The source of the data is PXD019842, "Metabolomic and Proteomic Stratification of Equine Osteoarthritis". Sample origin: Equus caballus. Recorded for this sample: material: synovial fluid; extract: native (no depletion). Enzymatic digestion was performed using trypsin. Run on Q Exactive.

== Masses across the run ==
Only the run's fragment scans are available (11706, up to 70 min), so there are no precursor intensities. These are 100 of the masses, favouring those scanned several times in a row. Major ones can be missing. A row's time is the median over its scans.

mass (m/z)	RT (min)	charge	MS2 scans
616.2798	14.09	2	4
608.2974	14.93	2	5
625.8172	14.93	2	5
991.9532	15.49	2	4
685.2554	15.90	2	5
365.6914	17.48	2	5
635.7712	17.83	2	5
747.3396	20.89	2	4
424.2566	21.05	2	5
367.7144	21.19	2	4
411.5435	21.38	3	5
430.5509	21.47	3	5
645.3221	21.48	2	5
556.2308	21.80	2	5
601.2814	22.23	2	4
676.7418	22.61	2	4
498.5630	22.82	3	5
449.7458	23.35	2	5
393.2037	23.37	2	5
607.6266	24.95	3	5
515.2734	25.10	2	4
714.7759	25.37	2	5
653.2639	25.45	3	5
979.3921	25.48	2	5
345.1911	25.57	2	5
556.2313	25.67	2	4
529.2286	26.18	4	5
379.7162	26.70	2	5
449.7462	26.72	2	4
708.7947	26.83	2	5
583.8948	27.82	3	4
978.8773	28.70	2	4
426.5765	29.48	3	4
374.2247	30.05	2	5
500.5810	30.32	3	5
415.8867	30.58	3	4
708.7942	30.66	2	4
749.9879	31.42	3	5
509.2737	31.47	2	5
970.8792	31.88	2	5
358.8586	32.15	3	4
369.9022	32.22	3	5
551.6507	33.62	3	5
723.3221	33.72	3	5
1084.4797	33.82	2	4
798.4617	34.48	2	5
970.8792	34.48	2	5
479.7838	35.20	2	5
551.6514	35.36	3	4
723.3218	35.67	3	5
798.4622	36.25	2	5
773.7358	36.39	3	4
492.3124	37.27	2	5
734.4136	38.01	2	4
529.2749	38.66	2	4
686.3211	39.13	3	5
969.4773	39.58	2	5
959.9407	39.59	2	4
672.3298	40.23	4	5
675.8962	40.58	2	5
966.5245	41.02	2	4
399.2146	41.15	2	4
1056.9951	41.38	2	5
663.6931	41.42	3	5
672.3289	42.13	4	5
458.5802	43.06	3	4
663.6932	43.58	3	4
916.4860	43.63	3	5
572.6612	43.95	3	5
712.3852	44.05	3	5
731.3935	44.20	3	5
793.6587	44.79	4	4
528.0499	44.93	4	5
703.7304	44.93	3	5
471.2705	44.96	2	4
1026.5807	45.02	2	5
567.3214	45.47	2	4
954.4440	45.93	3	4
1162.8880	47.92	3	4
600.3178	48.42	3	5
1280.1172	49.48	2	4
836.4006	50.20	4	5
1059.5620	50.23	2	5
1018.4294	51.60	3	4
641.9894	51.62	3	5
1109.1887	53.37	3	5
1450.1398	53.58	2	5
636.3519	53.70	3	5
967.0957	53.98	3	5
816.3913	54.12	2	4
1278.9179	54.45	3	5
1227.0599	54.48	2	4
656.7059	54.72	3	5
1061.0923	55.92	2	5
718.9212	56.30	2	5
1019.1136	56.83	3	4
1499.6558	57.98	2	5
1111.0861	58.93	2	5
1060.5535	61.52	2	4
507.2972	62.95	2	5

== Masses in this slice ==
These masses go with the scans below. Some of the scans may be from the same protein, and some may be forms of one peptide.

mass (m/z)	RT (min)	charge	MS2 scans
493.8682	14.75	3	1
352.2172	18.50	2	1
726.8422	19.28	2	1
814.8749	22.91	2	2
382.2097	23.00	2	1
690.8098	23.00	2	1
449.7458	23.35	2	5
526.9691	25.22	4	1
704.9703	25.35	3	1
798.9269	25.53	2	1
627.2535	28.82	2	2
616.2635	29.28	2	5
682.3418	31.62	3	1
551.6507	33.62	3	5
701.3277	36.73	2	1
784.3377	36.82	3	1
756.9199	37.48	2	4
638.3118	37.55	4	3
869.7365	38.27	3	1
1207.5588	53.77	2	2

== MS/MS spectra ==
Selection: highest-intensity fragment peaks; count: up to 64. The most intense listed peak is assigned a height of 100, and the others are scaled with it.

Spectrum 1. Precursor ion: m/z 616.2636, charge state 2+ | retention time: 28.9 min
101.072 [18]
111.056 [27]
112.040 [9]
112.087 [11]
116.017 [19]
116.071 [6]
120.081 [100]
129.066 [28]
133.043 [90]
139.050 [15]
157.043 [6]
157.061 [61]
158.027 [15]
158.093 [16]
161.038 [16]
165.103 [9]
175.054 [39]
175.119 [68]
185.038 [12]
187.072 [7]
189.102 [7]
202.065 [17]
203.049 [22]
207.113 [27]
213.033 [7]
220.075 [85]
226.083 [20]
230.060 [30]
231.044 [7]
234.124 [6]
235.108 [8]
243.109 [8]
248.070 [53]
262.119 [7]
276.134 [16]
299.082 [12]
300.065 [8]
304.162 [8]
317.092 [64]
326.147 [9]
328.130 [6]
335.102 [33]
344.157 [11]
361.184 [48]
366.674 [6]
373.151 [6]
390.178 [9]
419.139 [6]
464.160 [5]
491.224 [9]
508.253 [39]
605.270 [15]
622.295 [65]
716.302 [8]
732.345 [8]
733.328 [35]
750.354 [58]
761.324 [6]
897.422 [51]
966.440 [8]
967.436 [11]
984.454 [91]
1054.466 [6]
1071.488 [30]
Best match: C(cam)SSFQNFGER [99%]
Assignments: 101.072 imm. Q, 112.087 imm. R-NH3, 120.081 imm. F, 133.043 a1, 158.093 y1-NH3, 175.119 y1, 187.072 int(GE), 207.113 int(SF-CO), 220.075 a2, 230.060 b2-H2O, 234.124 int(NF-CO), 235.108 int(SF), 243.109 int(QN), 248.070 b2, 262.119 int(NF), 276.134 int(FQ), 304.162 y2, 317.092 b3-H2O, 335.102 b3, 344.157 y3-NH3, 361.184 y3, 366.674 y6-H2O++, 390.178 int(FQN), 464.160 b4-H2O, 491.224 y4-NH3, 508.253 y4, 605.270 y5-NH3, 622.295 y5, 732.345 y6-H2O, 733.328 y6-NH3, 750.354 y6, 897.422 y7, 966.440 y8-H2O, 967.436 y8-NH3, 984.454 y8, 1054.466 y9-NH3, 1071.488 y9

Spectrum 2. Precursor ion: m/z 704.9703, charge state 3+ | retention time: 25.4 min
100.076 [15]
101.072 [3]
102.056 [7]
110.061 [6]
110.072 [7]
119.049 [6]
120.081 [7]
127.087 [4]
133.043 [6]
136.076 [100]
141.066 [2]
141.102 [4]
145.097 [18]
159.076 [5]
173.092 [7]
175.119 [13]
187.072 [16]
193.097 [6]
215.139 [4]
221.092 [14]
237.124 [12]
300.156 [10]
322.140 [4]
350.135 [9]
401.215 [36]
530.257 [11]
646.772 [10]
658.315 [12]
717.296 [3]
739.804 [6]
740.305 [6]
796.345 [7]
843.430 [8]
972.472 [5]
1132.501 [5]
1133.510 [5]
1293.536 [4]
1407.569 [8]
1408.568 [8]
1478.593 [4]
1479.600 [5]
Best match: ATYGELADC(cam)C(cam)EK(cam)QEPER [85%]
Assignments: 101.072 imm. Q, 102.056 imm. E, 133.043 imm. C(cam), 136.076 imm. Y, 145.097 a2, 159.076 int(GE-CO), 173.092 b2, 175.119 y1, 187.072 int(GE), 193.097 int(YG-CO), 221.092 int(YG), 300.156 int(GEL), 322.140 int(TYG), 350.135 int(YGE), 401.215 y3, 530.257 y4, 646.772 y9++, 658.315 y5, 739.804 y11++, 740.305 y11++ isotope, 796.345 y12++, 843.430 y6, 972.472 y7, 1132.501 y8, 1133.510 y8 isotope, 1407.569 y10, 1408.568 y10 isotope, 1478.593 y11, 1479.600 y11 isotope

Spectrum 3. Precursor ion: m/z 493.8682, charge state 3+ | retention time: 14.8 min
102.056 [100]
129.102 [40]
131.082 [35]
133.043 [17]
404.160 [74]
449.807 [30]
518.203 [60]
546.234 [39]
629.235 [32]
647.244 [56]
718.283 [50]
Best match: KC(cam)AADESAENC(cam)D(-h2o)K [40%]
Assignments: 102.056 imm. E, 129.102 y1-H2O, 133.043 imm. C(cam), 404.160 y3, 518.203 y4, 546.234 b5, 629.235 y5-H2O, 647.244 y5, 718.283 y6

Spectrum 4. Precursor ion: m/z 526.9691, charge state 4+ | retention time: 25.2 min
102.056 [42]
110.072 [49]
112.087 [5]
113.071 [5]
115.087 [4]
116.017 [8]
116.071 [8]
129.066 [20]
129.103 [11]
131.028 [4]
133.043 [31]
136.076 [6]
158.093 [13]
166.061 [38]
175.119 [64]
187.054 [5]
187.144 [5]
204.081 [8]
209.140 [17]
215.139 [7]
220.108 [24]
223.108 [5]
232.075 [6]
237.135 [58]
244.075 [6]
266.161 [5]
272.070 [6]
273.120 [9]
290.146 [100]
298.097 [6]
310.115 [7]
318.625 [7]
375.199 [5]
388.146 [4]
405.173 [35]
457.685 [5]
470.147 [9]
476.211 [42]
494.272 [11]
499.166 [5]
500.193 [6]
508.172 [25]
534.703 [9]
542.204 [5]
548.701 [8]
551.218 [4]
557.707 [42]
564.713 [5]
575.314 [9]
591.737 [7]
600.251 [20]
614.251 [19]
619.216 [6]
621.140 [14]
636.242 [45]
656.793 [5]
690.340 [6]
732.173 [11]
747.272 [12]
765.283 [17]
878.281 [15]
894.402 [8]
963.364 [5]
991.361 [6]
Best match: VHKEC(triox)C(cam)HGDLLEC(cam)ADDR [85%]
Assignments: 102.056 imm. E, 110.072 imm. H, 112.087 imm. R-NH3, 133.043 imm. C(cam), 158.093 y1-NH3, 175.119 y1, 204.081 int(C(cam)A-CO), 209.140 a2, 232.075 int(C(cam)A), 237.135 b2, 266.161 int(HK), 273.120 y2-NH3, 290.146 y2, 298.097 int(C(cam)H), 310.115 y5-NH3++, 318.625 y5++, 388.146 y3-NH3, 405.173 y3, 470.147 int(C(cam)HGD), 476.211 y4, 494.272 b4, 500.193 b8++, 548.701 b9-H2O++, 557.707 b9++, 614.251 b10++, 619.216 y5-NH3, 636.242 y5, 747.272 y6-H2O, 765.283 y6

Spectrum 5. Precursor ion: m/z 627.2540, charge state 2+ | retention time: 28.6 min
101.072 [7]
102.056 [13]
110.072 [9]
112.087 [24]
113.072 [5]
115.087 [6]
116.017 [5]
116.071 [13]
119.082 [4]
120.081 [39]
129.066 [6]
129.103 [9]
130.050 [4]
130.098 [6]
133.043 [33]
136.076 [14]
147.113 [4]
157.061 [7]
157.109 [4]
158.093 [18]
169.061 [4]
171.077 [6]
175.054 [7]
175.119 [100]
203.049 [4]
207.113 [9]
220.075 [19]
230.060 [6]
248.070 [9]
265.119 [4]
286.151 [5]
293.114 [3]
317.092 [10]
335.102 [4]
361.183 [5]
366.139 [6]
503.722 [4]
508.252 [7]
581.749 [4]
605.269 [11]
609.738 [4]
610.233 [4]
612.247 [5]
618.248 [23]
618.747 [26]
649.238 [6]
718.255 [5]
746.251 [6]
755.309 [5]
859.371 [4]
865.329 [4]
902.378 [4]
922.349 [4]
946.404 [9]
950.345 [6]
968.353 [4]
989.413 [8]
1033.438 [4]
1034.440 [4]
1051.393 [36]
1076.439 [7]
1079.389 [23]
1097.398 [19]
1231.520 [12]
Best match: unassigned

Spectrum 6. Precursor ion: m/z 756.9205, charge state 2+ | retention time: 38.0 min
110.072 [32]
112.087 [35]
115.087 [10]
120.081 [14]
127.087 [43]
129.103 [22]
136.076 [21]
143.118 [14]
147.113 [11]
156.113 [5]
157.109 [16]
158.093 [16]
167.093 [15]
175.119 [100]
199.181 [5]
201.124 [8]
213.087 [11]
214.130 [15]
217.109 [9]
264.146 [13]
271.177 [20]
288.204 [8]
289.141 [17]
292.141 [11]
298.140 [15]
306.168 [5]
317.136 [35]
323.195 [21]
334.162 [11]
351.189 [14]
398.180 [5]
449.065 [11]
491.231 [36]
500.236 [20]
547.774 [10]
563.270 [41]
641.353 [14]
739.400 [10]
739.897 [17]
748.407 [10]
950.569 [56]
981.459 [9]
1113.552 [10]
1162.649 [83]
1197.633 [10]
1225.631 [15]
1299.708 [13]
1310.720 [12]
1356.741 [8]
Best match: (cam)-RHPDYSVSLLLR [85%]
Assignments: 110.072 imm. H, 112.087 imm. R-NH3, 136.076 imm. Y, 157.109 y1-H2O, 158.093 y1-NH3, 175.119 y1, 201.124 int(SL), 213.087 int(PD), 214.130 b1, 271.177 y2-NH3, 288.204 y2, 323.195 a2, 334.162 b2-NH3, 351.189 b2, 398.180 b6-H2O++, 491.231 b8-H2O++, 500.236 b8++, 547.774 b9-H2O++, 563.270 b4, 641.353 y11-H2O++, 748.407 precursor-NH3++, 950.569 y8, 981.459 b8-H2O, 1162.649 y10, 1197.633 a10, 1225.631 b10, 1299.708 y11

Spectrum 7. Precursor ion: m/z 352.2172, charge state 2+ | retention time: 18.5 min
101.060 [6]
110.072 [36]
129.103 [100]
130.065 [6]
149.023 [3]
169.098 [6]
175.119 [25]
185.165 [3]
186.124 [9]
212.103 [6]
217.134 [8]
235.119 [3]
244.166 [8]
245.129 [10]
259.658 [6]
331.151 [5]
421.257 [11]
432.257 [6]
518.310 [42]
Best match: no reliable match

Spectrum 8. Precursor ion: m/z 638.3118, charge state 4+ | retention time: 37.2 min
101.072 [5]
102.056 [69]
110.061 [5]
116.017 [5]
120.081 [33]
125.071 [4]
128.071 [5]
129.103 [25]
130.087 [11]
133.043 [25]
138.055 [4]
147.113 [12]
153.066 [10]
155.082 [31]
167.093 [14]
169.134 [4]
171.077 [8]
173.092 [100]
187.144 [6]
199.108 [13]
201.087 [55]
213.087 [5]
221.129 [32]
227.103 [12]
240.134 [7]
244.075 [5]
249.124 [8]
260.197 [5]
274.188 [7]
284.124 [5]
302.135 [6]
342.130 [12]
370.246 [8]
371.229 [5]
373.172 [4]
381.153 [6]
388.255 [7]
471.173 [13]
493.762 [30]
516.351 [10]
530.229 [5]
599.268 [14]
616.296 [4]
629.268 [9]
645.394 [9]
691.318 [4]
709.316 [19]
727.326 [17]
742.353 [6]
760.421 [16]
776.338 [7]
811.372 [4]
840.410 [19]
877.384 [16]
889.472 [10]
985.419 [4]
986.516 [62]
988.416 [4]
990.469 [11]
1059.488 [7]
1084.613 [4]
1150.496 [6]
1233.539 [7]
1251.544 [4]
Best match: AETFTFH(cam)ADIC(cam)TLPEDEKQIK [60%]; or AETFTFHAD(cam)IC(cam)TLPEDEKQIK [15%]
Assignments for the leading candidate: 101.072 imm. Q, 102.056 imm. E, 120.081 imm. F, 129.103 y1-H2O, 130.087 y1-NH3, 133.043 imm. C(cam), 147.113 y1, 173.092 a2, 199.108 int(PE-CO), 201.087 b2, 221.129 int(TF-CO), 227.103 int(PE), 249.124 int(TF), 260.197 y2, 284.124 b3-H2O, 302.135 b3, 342.130 int(PED), 370.246 y3-H2O, 371.229 y3-NH3, 373.172 int(DEK), 381.153 int(H(cam)AD), 388.255 y3, 471.173 int(PEDE), 493.762 y8++, 516.351 y4, 530.229 b9-H2O++, 599.268 int(PEDEK), 645.394 y5, 727.326 int(PEDEKQ), 760.421 y6, 889.472 y7, 986.516 y8

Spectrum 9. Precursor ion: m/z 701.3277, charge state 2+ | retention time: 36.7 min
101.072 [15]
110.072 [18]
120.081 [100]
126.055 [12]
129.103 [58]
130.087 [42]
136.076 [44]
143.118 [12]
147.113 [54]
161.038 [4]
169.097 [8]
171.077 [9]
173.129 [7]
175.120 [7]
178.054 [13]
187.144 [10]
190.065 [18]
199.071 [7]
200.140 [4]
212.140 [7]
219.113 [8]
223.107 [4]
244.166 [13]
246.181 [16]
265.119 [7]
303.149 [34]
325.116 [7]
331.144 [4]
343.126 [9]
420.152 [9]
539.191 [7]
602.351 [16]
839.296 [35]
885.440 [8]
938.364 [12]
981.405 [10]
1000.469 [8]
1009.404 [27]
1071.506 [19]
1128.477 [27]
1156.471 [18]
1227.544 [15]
Best match: C(cam)LENGAGDVAFVK plus a sodium ion in place of a proton (+21.982 Da), site not determined [90%]
Assignments: 120.081 imm. F, 129.103 y1-H2O, 130.087 y1-NH3, 147.113 y1, 219.113 int(AF), 246.181 y2, 265.119 int(LE(na)), 539.191 b4, 839.296 b8, 938.364 b9, 981.405 a10, 1009.404 b10, 1128.477 a11, 1156.471 b11

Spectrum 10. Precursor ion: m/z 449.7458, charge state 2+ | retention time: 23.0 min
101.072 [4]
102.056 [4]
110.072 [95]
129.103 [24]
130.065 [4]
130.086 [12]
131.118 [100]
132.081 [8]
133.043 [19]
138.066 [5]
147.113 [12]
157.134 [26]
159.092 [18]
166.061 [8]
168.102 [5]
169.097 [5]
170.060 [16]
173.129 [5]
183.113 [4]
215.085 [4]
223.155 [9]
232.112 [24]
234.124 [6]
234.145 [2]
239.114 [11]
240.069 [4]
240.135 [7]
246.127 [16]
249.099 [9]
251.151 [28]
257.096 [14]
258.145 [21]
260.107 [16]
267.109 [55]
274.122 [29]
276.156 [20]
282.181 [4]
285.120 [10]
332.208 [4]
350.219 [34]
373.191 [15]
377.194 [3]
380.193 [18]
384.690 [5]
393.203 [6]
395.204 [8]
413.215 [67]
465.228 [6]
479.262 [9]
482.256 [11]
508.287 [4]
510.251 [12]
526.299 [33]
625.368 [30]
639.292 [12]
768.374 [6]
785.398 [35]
Best match: LC(cam)VLHEK [99%]
Assignments: 102.056 imm. E, 110.072 imm. H, 129.103 y1-H2O, 130.086 y1-NH3, 133.043 imm. C(cam), 147.113 y1, 223.155 int(LH-CO), 232.112 int(C(cam)V-CO), 239.114 int(HE-CO), 246.127 a2, 249.099 int(HE-H2O), 251.151 int(LH), 258.145 y2-H2O, 260.107 int(C(cam)V), 267.109 int(HE), 274.122 b2, 276.156 y2, 350.219 int(VLH), 373.191 b3, 380.193 int(LHE), 384.690 y6-NH3++, 393.203 y6++, 395.204 y3-H2O, 413.215 y3, 479.262 int(VLHE), 508.287 y4-H2O, 510.251 int(C(cam)VLH), 526.299 y4, 625.368 y5, 768.374 y6-NH3, 785.398 y6

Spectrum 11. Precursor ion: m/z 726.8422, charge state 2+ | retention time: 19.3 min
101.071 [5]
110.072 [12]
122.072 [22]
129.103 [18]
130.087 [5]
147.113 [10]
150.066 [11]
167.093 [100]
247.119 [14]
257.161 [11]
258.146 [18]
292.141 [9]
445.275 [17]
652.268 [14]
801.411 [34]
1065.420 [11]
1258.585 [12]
Best match: (cam)-HPGSSEPGSDGLQK [20%]; or H(cam)PGSSEPGSDGLQK [20%]
Assignments for the leading candidate: 101.071 imm. Q, 110.072 imm. H, 129.103 y1-H2O, 130.087 y1-NH3, 147.113 y1, 167.093 a1, 257.161 y2-H2O, 258.146 y2-NH3, 292.141 b2, 445.275 y4, 652.268 b6, 801.411 y8, 1065.420 b11, 1258.585 y13

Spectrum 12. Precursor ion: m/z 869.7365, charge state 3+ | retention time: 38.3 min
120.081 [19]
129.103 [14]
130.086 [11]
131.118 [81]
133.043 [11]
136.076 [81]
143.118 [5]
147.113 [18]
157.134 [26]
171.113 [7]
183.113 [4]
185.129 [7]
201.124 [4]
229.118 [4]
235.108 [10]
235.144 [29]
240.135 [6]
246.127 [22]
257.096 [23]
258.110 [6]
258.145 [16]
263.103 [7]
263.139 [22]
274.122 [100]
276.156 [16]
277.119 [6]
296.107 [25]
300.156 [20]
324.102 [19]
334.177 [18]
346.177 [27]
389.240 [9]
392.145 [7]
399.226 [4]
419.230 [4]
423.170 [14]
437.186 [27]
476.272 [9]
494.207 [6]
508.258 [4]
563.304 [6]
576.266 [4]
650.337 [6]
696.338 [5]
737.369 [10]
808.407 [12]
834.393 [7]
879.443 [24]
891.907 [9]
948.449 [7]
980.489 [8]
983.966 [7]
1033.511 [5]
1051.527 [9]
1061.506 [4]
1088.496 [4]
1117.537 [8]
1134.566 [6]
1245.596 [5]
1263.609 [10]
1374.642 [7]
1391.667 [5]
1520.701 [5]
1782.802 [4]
Best match: ADQGAERPEMKEEILTADMDAER selected as M+2 [50%]
Assignments: 983.966 b18-H2O++, 1117.537 y19++, 1134.566 y10, 1245.596 y11-H2O, 1263.609 y11, 1374.642 y12-H2O, 1520.701 y13

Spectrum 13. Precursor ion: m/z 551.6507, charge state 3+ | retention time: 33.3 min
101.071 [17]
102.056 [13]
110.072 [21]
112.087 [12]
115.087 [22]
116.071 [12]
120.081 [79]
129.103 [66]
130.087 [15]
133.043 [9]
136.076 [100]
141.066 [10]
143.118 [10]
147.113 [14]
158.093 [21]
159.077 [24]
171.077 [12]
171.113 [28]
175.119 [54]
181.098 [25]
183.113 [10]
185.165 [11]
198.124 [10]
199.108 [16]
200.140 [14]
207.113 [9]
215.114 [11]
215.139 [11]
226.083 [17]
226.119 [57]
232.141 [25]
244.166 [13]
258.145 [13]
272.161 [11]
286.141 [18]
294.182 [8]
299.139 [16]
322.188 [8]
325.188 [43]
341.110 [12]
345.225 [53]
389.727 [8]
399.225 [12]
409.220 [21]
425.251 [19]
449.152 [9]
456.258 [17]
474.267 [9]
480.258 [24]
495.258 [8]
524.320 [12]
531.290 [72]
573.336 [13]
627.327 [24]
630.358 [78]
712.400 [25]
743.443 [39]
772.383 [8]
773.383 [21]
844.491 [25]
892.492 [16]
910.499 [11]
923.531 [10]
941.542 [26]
Best match: KAPQVSTPTLVE(cam)IGR [75%]
Assignments: 101.071 imm. Q, 112.087 imm. R-NH3, 158.093 y1-NH3, 175.119 y1, 183.113 b2-NH3, 200.140 b2, 215.114 y2-NH3, 232.141 y2, 286.141 int(STP), 325.188 int(PQV), 345.225 y3, 399.225 int(LVE(cam)), 425.251 b4, 524.320 b5, 531.290 y4, 630.358 y5, 712.400 b7, 743.443 y6, 844.491 y7, 892.492 b9-H2O, 910.499 b9, 923.531 y8-H2O, 941.542 y8

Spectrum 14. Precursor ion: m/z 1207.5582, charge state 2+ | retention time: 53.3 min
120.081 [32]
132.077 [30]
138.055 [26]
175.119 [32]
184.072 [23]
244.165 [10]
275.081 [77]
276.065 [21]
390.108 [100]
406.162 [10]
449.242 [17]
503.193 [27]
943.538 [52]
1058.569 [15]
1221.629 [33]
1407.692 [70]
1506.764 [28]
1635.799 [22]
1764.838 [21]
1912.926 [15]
Best match: NC(cam)DLFEEVGEYDFQN(-nh3)ALIVR [50%]; or NC(cam)DLFEEVGEYDFQ(-nh3)NALIVR [20%]
Assignments for the leading candidate: 120.081 imm. F, 175.119 y1, 275.081 b2, 276.065 int(C(cam)D), 390.108 b3, 406.162 int(FEE), 503.193 b4, 943.538 y8, 1058.569 y9, 1221.629 y10, 1407.692 y12, 1506.764 y13, 1635.799 y14, 1764.838 y15

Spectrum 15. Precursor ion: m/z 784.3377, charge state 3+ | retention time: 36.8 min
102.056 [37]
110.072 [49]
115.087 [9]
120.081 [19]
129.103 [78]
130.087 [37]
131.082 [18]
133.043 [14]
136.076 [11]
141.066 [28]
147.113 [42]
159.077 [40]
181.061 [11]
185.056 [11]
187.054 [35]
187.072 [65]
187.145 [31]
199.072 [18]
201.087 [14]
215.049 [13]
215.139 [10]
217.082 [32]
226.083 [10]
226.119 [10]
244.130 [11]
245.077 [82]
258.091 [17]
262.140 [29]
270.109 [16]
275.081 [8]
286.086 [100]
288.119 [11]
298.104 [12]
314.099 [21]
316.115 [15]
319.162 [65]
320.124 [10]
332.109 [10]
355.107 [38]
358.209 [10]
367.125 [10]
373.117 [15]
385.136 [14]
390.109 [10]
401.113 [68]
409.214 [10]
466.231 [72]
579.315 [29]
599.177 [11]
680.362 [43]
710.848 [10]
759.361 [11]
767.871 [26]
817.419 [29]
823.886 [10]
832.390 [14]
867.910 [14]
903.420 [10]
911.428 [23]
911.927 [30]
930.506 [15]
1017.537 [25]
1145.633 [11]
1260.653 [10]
Best match: unknown

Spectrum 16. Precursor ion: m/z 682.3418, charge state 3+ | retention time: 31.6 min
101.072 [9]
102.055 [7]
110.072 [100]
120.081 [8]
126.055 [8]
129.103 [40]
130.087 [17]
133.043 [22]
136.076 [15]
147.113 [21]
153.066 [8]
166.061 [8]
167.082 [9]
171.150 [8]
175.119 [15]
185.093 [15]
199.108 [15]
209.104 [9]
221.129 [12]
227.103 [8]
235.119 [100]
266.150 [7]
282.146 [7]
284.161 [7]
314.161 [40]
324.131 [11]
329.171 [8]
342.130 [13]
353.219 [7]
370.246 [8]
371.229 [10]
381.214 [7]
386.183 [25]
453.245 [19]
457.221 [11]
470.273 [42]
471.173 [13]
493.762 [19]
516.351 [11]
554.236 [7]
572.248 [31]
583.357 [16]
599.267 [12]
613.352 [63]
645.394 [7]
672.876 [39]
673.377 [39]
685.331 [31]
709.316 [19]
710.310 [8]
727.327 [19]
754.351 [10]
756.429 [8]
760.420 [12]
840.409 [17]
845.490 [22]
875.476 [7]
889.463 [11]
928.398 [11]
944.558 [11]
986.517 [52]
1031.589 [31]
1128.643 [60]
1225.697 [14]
Best match: TFHADIC(cam)TLPEDEKQIK [99%]
Assignments: 101.072 imm. Q, 102.055 imm. E, 110.072 imm. H, 120.081 imm. F, 129.103 y1-H2O, 130.087 y1-NH3, 133.043 imm. C(cam), 147.113 y1, 221.129 a2, 324.131 int(HAD), 342.130 int(PED), 370.246 y3-H2O, 371.229 y3-NH3, 386.183 b3, 457.221 b4, 471.173 int(PEDE), 493.762 y8++, 516.351 y4, 554.236 b5-H2O, 572.248 b5, 599.267 int(PEDEK), 645.394 y5, 685.331 b6, 727.327 int(PEDEKQ), 760.420 y6, 889.463 y7, 928.398 b8-H2O, 986.517 y8

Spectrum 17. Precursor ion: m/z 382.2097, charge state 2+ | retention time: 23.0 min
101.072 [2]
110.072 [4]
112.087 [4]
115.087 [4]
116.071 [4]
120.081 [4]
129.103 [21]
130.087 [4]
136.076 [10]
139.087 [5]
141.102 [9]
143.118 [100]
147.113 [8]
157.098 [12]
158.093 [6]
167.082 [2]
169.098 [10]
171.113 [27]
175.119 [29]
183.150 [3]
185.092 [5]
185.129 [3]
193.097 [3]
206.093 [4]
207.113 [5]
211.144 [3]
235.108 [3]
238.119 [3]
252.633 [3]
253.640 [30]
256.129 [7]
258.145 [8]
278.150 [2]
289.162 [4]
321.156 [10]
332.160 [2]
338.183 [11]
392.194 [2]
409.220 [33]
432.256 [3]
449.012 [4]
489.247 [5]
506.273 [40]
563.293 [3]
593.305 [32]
Best match: GLSPAYR [98%]
Assignments: 112.087 imm. R-NH3, 136.076 imm. Y, 141.102 int(PA-CO), 143.118 a2, 157.098 int(SP-CO), 158.093 y1-NH3, 167.082 int(SP-H2O), 169.098 int(PA), 171.113 b2, 175.119 y1, 185.092 int(SP), 207.113 int(AY-CO), 235.108 int(AY), 238.119 int(SPA-H2O), 253.640 y4++, 256.129 int(SPA), 258.145 b3, 321.156 y2-NH3, 332.160 int(PAY), 338.183 y2, 392.194 y3-NH3, 409.220 y3, 489.247 y4-NH3, 506.273 y4, 593.305 y5

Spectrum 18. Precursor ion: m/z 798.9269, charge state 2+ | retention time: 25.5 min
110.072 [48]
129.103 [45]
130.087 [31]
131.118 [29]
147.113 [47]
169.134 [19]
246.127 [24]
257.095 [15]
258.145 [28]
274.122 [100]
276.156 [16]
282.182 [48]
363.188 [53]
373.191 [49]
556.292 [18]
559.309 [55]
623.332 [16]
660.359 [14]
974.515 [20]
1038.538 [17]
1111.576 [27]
Best match: LC(cam)VLHEK(cam)TPVSEK [40%]; or LC(cam)VLHE(cam)KTPVSEK [35%]
Assignments for the leading candidate: 110.072 imm. H, 129.103 y1-H2O, 130.087 y1-NH3, 147.113 y1, 246.127 a2, 258.145 y2-H2O, 274.122 b2, 276.156 y2, 363.188 y3, 373.191 b3, 556.292 y9++, 559.309 y5, 623.332 b5, 660.359 y6, 974.515 y8, 1038.538 b8, 1111.576 y9

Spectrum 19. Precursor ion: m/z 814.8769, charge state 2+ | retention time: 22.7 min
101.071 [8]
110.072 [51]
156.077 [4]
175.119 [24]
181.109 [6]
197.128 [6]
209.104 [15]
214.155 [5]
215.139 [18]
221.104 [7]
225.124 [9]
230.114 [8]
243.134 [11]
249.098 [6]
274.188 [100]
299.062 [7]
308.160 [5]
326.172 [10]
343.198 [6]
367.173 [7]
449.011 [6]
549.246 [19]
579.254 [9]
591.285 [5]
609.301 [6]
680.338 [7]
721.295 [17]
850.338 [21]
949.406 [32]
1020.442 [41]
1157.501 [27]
Best match: Q(deam)LTQHAVEGDC(cam)DVR [75%]; or QLTQ(deam)HAVEGDC(cam)DVR [15%]
Assignments for the leading candidate: 101.071 imm. Q, 110.072 imm. H, 175.119 y1, 181.109 int(HA-CO), 209.104 int(HA), 215.139 a2, 225.124 b2-H2O, 230.114 int(TQ), 243.134 b2, 274.188 y2, 326.172 b3-H2O, 343.198 int(LTQ), 367.173 int(TQH), 549.246 y4, 579.254 y10++, 591.285 b5-H2O, 609.301 b5, 680.338 b6, 721.295 y6, 850.338 y7, 949.406 y8, 1020.442 y9, 1157.501 y10

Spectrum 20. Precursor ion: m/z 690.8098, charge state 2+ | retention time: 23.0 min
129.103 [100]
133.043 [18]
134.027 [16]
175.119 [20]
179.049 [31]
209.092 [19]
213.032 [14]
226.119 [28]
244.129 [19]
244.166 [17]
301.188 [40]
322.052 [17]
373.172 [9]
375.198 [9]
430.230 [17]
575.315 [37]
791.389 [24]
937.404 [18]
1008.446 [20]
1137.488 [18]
Best match: DKEAC(cam)FAEEGPK [99%]
Assignments: 129.103 y1-H2O, 133.043 imm. C(cam), 226.119 b2-H2O, 244.129 b2, 244.166 y2, 301.188 y3, 373.172 b3, 430.230 y4, 937.404 y8, 1008.446 y9, 1137.488 y10

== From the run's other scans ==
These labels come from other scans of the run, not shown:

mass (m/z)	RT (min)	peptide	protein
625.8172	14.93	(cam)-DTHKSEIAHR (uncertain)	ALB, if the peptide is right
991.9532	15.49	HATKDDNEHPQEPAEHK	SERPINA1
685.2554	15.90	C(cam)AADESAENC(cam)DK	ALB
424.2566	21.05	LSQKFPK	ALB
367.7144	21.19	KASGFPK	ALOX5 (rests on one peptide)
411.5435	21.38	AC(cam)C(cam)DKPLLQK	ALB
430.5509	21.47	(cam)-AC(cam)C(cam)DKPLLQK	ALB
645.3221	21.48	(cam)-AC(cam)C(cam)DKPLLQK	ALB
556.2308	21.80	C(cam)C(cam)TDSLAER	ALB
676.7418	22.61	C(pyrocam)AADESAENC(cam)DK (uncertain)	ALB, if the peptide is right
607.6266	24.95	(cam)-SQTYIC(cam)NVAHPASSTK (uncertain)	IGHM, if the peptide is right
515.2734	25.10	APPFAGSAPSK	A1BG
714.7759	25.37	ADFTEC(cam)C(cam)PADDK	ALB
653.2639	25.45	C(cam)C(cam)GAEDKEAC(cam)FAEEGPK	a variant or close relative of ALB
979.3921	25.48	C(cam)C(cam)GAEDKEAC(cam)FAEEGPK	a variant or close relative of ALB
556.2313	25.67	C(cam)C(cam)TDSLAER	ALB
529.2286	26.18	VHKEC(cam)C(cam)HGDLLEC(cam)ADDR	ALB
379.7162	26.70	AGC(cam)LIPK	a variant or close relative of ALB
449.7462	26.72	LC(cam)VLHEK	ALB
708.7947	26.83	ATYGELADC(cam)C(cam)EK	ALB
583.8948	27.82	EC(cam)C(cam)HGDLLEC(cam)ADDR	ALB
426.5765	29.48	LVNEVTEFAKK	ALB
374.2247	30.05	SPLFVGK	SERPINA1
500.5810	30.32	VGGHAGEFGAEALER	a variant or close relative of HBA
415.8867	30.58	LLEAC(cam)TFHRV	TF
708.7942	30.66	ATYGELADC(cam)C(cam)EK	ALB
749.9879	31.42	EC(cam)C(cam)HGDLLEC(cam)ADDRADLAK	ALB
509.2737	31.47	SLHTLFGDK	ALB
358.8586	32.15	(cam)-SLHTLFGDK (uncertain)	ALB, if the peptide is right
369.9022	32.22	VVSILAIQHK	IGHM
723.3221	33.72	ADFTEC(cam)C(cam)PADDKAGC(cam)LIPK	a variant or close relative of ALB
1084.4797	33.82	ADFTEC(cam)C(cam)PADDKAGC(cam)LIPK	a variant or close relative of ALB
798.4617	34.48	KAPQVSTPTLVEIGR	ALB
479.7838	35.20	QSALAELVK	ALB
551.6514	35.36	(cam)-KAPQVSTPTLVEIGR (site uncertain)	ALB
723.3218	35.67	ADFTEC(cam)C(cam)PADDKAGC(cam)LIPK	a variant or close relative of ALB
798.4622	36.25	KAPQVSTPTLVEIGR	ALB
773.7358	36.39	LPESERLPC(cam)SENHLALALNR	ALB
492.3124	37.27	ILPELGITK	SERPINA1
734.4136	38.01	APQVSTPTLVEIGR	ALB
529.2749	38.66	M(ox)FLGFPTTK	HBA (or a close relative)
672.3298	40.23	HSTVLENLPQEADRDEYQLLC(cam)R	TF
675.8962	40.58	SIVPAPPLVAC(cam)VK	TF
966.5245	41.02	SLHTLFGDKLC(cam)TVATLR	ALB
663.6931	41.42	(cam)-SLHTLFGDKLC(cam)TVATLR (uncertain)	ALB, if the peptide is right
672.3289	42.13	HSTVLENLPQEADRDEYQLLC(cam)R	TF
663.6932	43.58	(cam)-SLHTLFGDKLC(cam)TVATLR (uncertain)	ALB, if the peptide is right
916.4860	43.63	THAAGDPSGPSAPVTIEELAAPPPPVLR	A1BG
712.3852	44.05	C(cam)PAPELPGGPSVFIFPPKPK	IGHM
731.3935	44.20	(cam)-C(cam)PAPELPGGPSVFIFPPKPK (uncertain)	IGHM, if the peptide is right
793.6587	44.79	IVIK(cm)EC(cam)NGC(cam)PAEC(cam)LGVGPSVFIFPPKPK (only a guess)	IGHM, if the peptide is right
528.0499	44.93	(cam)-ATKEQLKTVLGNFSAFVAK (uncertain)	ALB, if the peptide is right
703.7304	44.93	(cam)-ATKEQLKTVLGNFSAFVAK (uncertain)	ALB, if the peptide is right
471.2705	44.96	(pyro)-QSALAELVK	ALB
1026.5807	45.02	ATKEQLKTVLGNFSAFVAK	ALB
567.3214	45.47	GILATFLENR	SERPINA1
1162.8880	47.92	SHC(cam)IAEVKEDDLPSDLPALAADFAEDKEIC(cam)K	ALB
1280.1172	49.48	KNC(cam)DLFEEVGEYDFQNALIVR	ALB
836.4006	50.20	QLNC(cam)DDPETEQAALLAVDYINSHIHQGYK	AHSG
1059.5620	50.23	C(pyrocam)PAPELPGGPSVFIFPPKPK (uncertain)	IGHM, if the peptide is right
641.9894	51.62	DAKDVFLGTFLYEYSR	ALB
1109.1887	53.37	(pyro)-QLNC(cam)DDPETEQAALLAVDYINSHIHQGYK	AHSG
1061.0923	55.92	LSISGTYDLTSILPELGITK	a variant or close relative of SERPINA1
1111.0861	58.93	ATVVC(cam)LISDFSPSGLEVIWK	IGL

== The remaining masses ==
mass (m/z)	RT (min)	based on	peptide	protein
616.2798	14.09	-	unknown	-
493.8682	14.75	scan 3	KC(cam)AADESAENC(cam)D(-h2o)K (only a guess)	ALB, if the peptide is right
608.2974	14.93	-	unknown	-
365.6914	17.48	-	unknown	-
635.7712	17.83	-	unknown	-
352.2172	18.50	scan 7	unknown	-
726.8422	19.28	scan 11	(cam)-HPGSSEPGSDGLQK (only a guess)	FGA, if the peptide is right
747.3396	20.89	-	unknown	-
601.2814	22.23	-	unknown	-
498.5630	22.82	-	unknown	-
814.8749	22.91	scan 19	Q(deam)LTQHAVEGDC(cam)DVR (site uncertain)	AHSG
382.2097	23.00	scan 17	GLSPAYR	AHSG
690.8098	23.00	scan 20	DKEAC(cam)FAEEGPK	ALB
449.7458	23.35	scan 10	LC(cam)VLHEK	ALB
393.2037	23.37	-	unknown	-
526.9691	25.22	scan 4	VHKEC(triox)C(cam)HGDLLEC(cam)ADDR	ALB
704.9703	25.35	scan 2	ATYGELADC(cam)C(cam)EK(cam)QEPER	ALB
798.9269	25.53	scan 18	LC(cam)VLHEK(cam)TPVSEK (only a guess)	ALB, if the peptide is right
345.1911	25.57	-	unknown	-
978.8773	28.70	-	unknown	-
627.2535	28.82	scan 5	unknown	-
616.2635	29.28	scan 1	C(cam)SSFQNFGER	ALB
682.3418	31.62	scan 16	TFHADIC(cam)TLPEDEKQIK	ALB
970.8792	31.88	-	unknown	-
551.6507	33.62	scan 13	KAPQVSTPTLVE(cam)IGR (uncertain)	ALB, if the peptide is right
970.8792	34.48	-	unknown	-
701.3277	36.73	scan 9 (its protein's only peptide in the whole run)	C(cam)LENGAGDVAFVK + a sodium ion in place of a proton (+21.982 Da) (site open)	LTF (rests on one peptide)
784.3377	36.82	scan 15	unknown	-
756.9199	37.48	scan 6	(cam)-RHPDYSVSLLLR	ALB
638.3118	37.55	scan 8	AETFTFH(cam)ADIC(cam)TLPEDEKQIK (uncertain)	ALB, if the peptide is right
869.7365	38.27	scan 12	ADQGAERPEMKEEILTADMDAER selected as M+2 (uncertain)	CFI, if the peptide is right
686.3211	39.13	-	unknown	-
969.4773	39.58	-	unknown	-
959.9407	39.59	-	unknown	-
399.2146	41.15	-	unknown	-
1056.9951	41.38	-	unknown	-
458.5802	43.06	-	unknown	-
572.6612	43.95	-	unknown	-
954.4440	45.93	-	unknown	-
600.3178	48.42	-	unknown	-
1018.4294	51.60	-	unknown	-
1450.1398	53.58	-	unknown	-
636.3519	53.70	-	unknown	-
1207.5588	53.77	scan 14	NC(cam)DLFEEVGEYDFQN(-nh3)ALIVR (uncertain)	ALB, if the peptide is right
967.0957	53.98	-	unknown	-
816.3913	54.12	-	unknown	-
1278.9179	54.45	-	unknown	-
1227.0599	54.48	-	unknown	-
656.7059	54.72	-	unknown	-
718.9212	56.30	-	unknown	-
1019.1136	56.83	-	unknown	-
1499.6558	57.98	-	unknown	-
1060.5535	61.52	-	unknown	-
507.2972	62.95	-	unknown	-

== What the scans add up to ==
- Scans 1, 2, 4, 6, 10, 16 and 20: 7 peptides of Albumin (ALB, P35747). These scans cover residues 106-122, 223-232, 264-280, 360-371, 483-489, 531-547 and 586-597 of its 607 residues. Scans 3, 8, 13, 14 and 18 may belong here too.
- Scans 17 and 19: 2 peptides of Alpha-2-HS-glycoprotein (AHSG, A0A5F5Q0V8). These scans cover residues 22-28 and 103-116 of its 363 residues.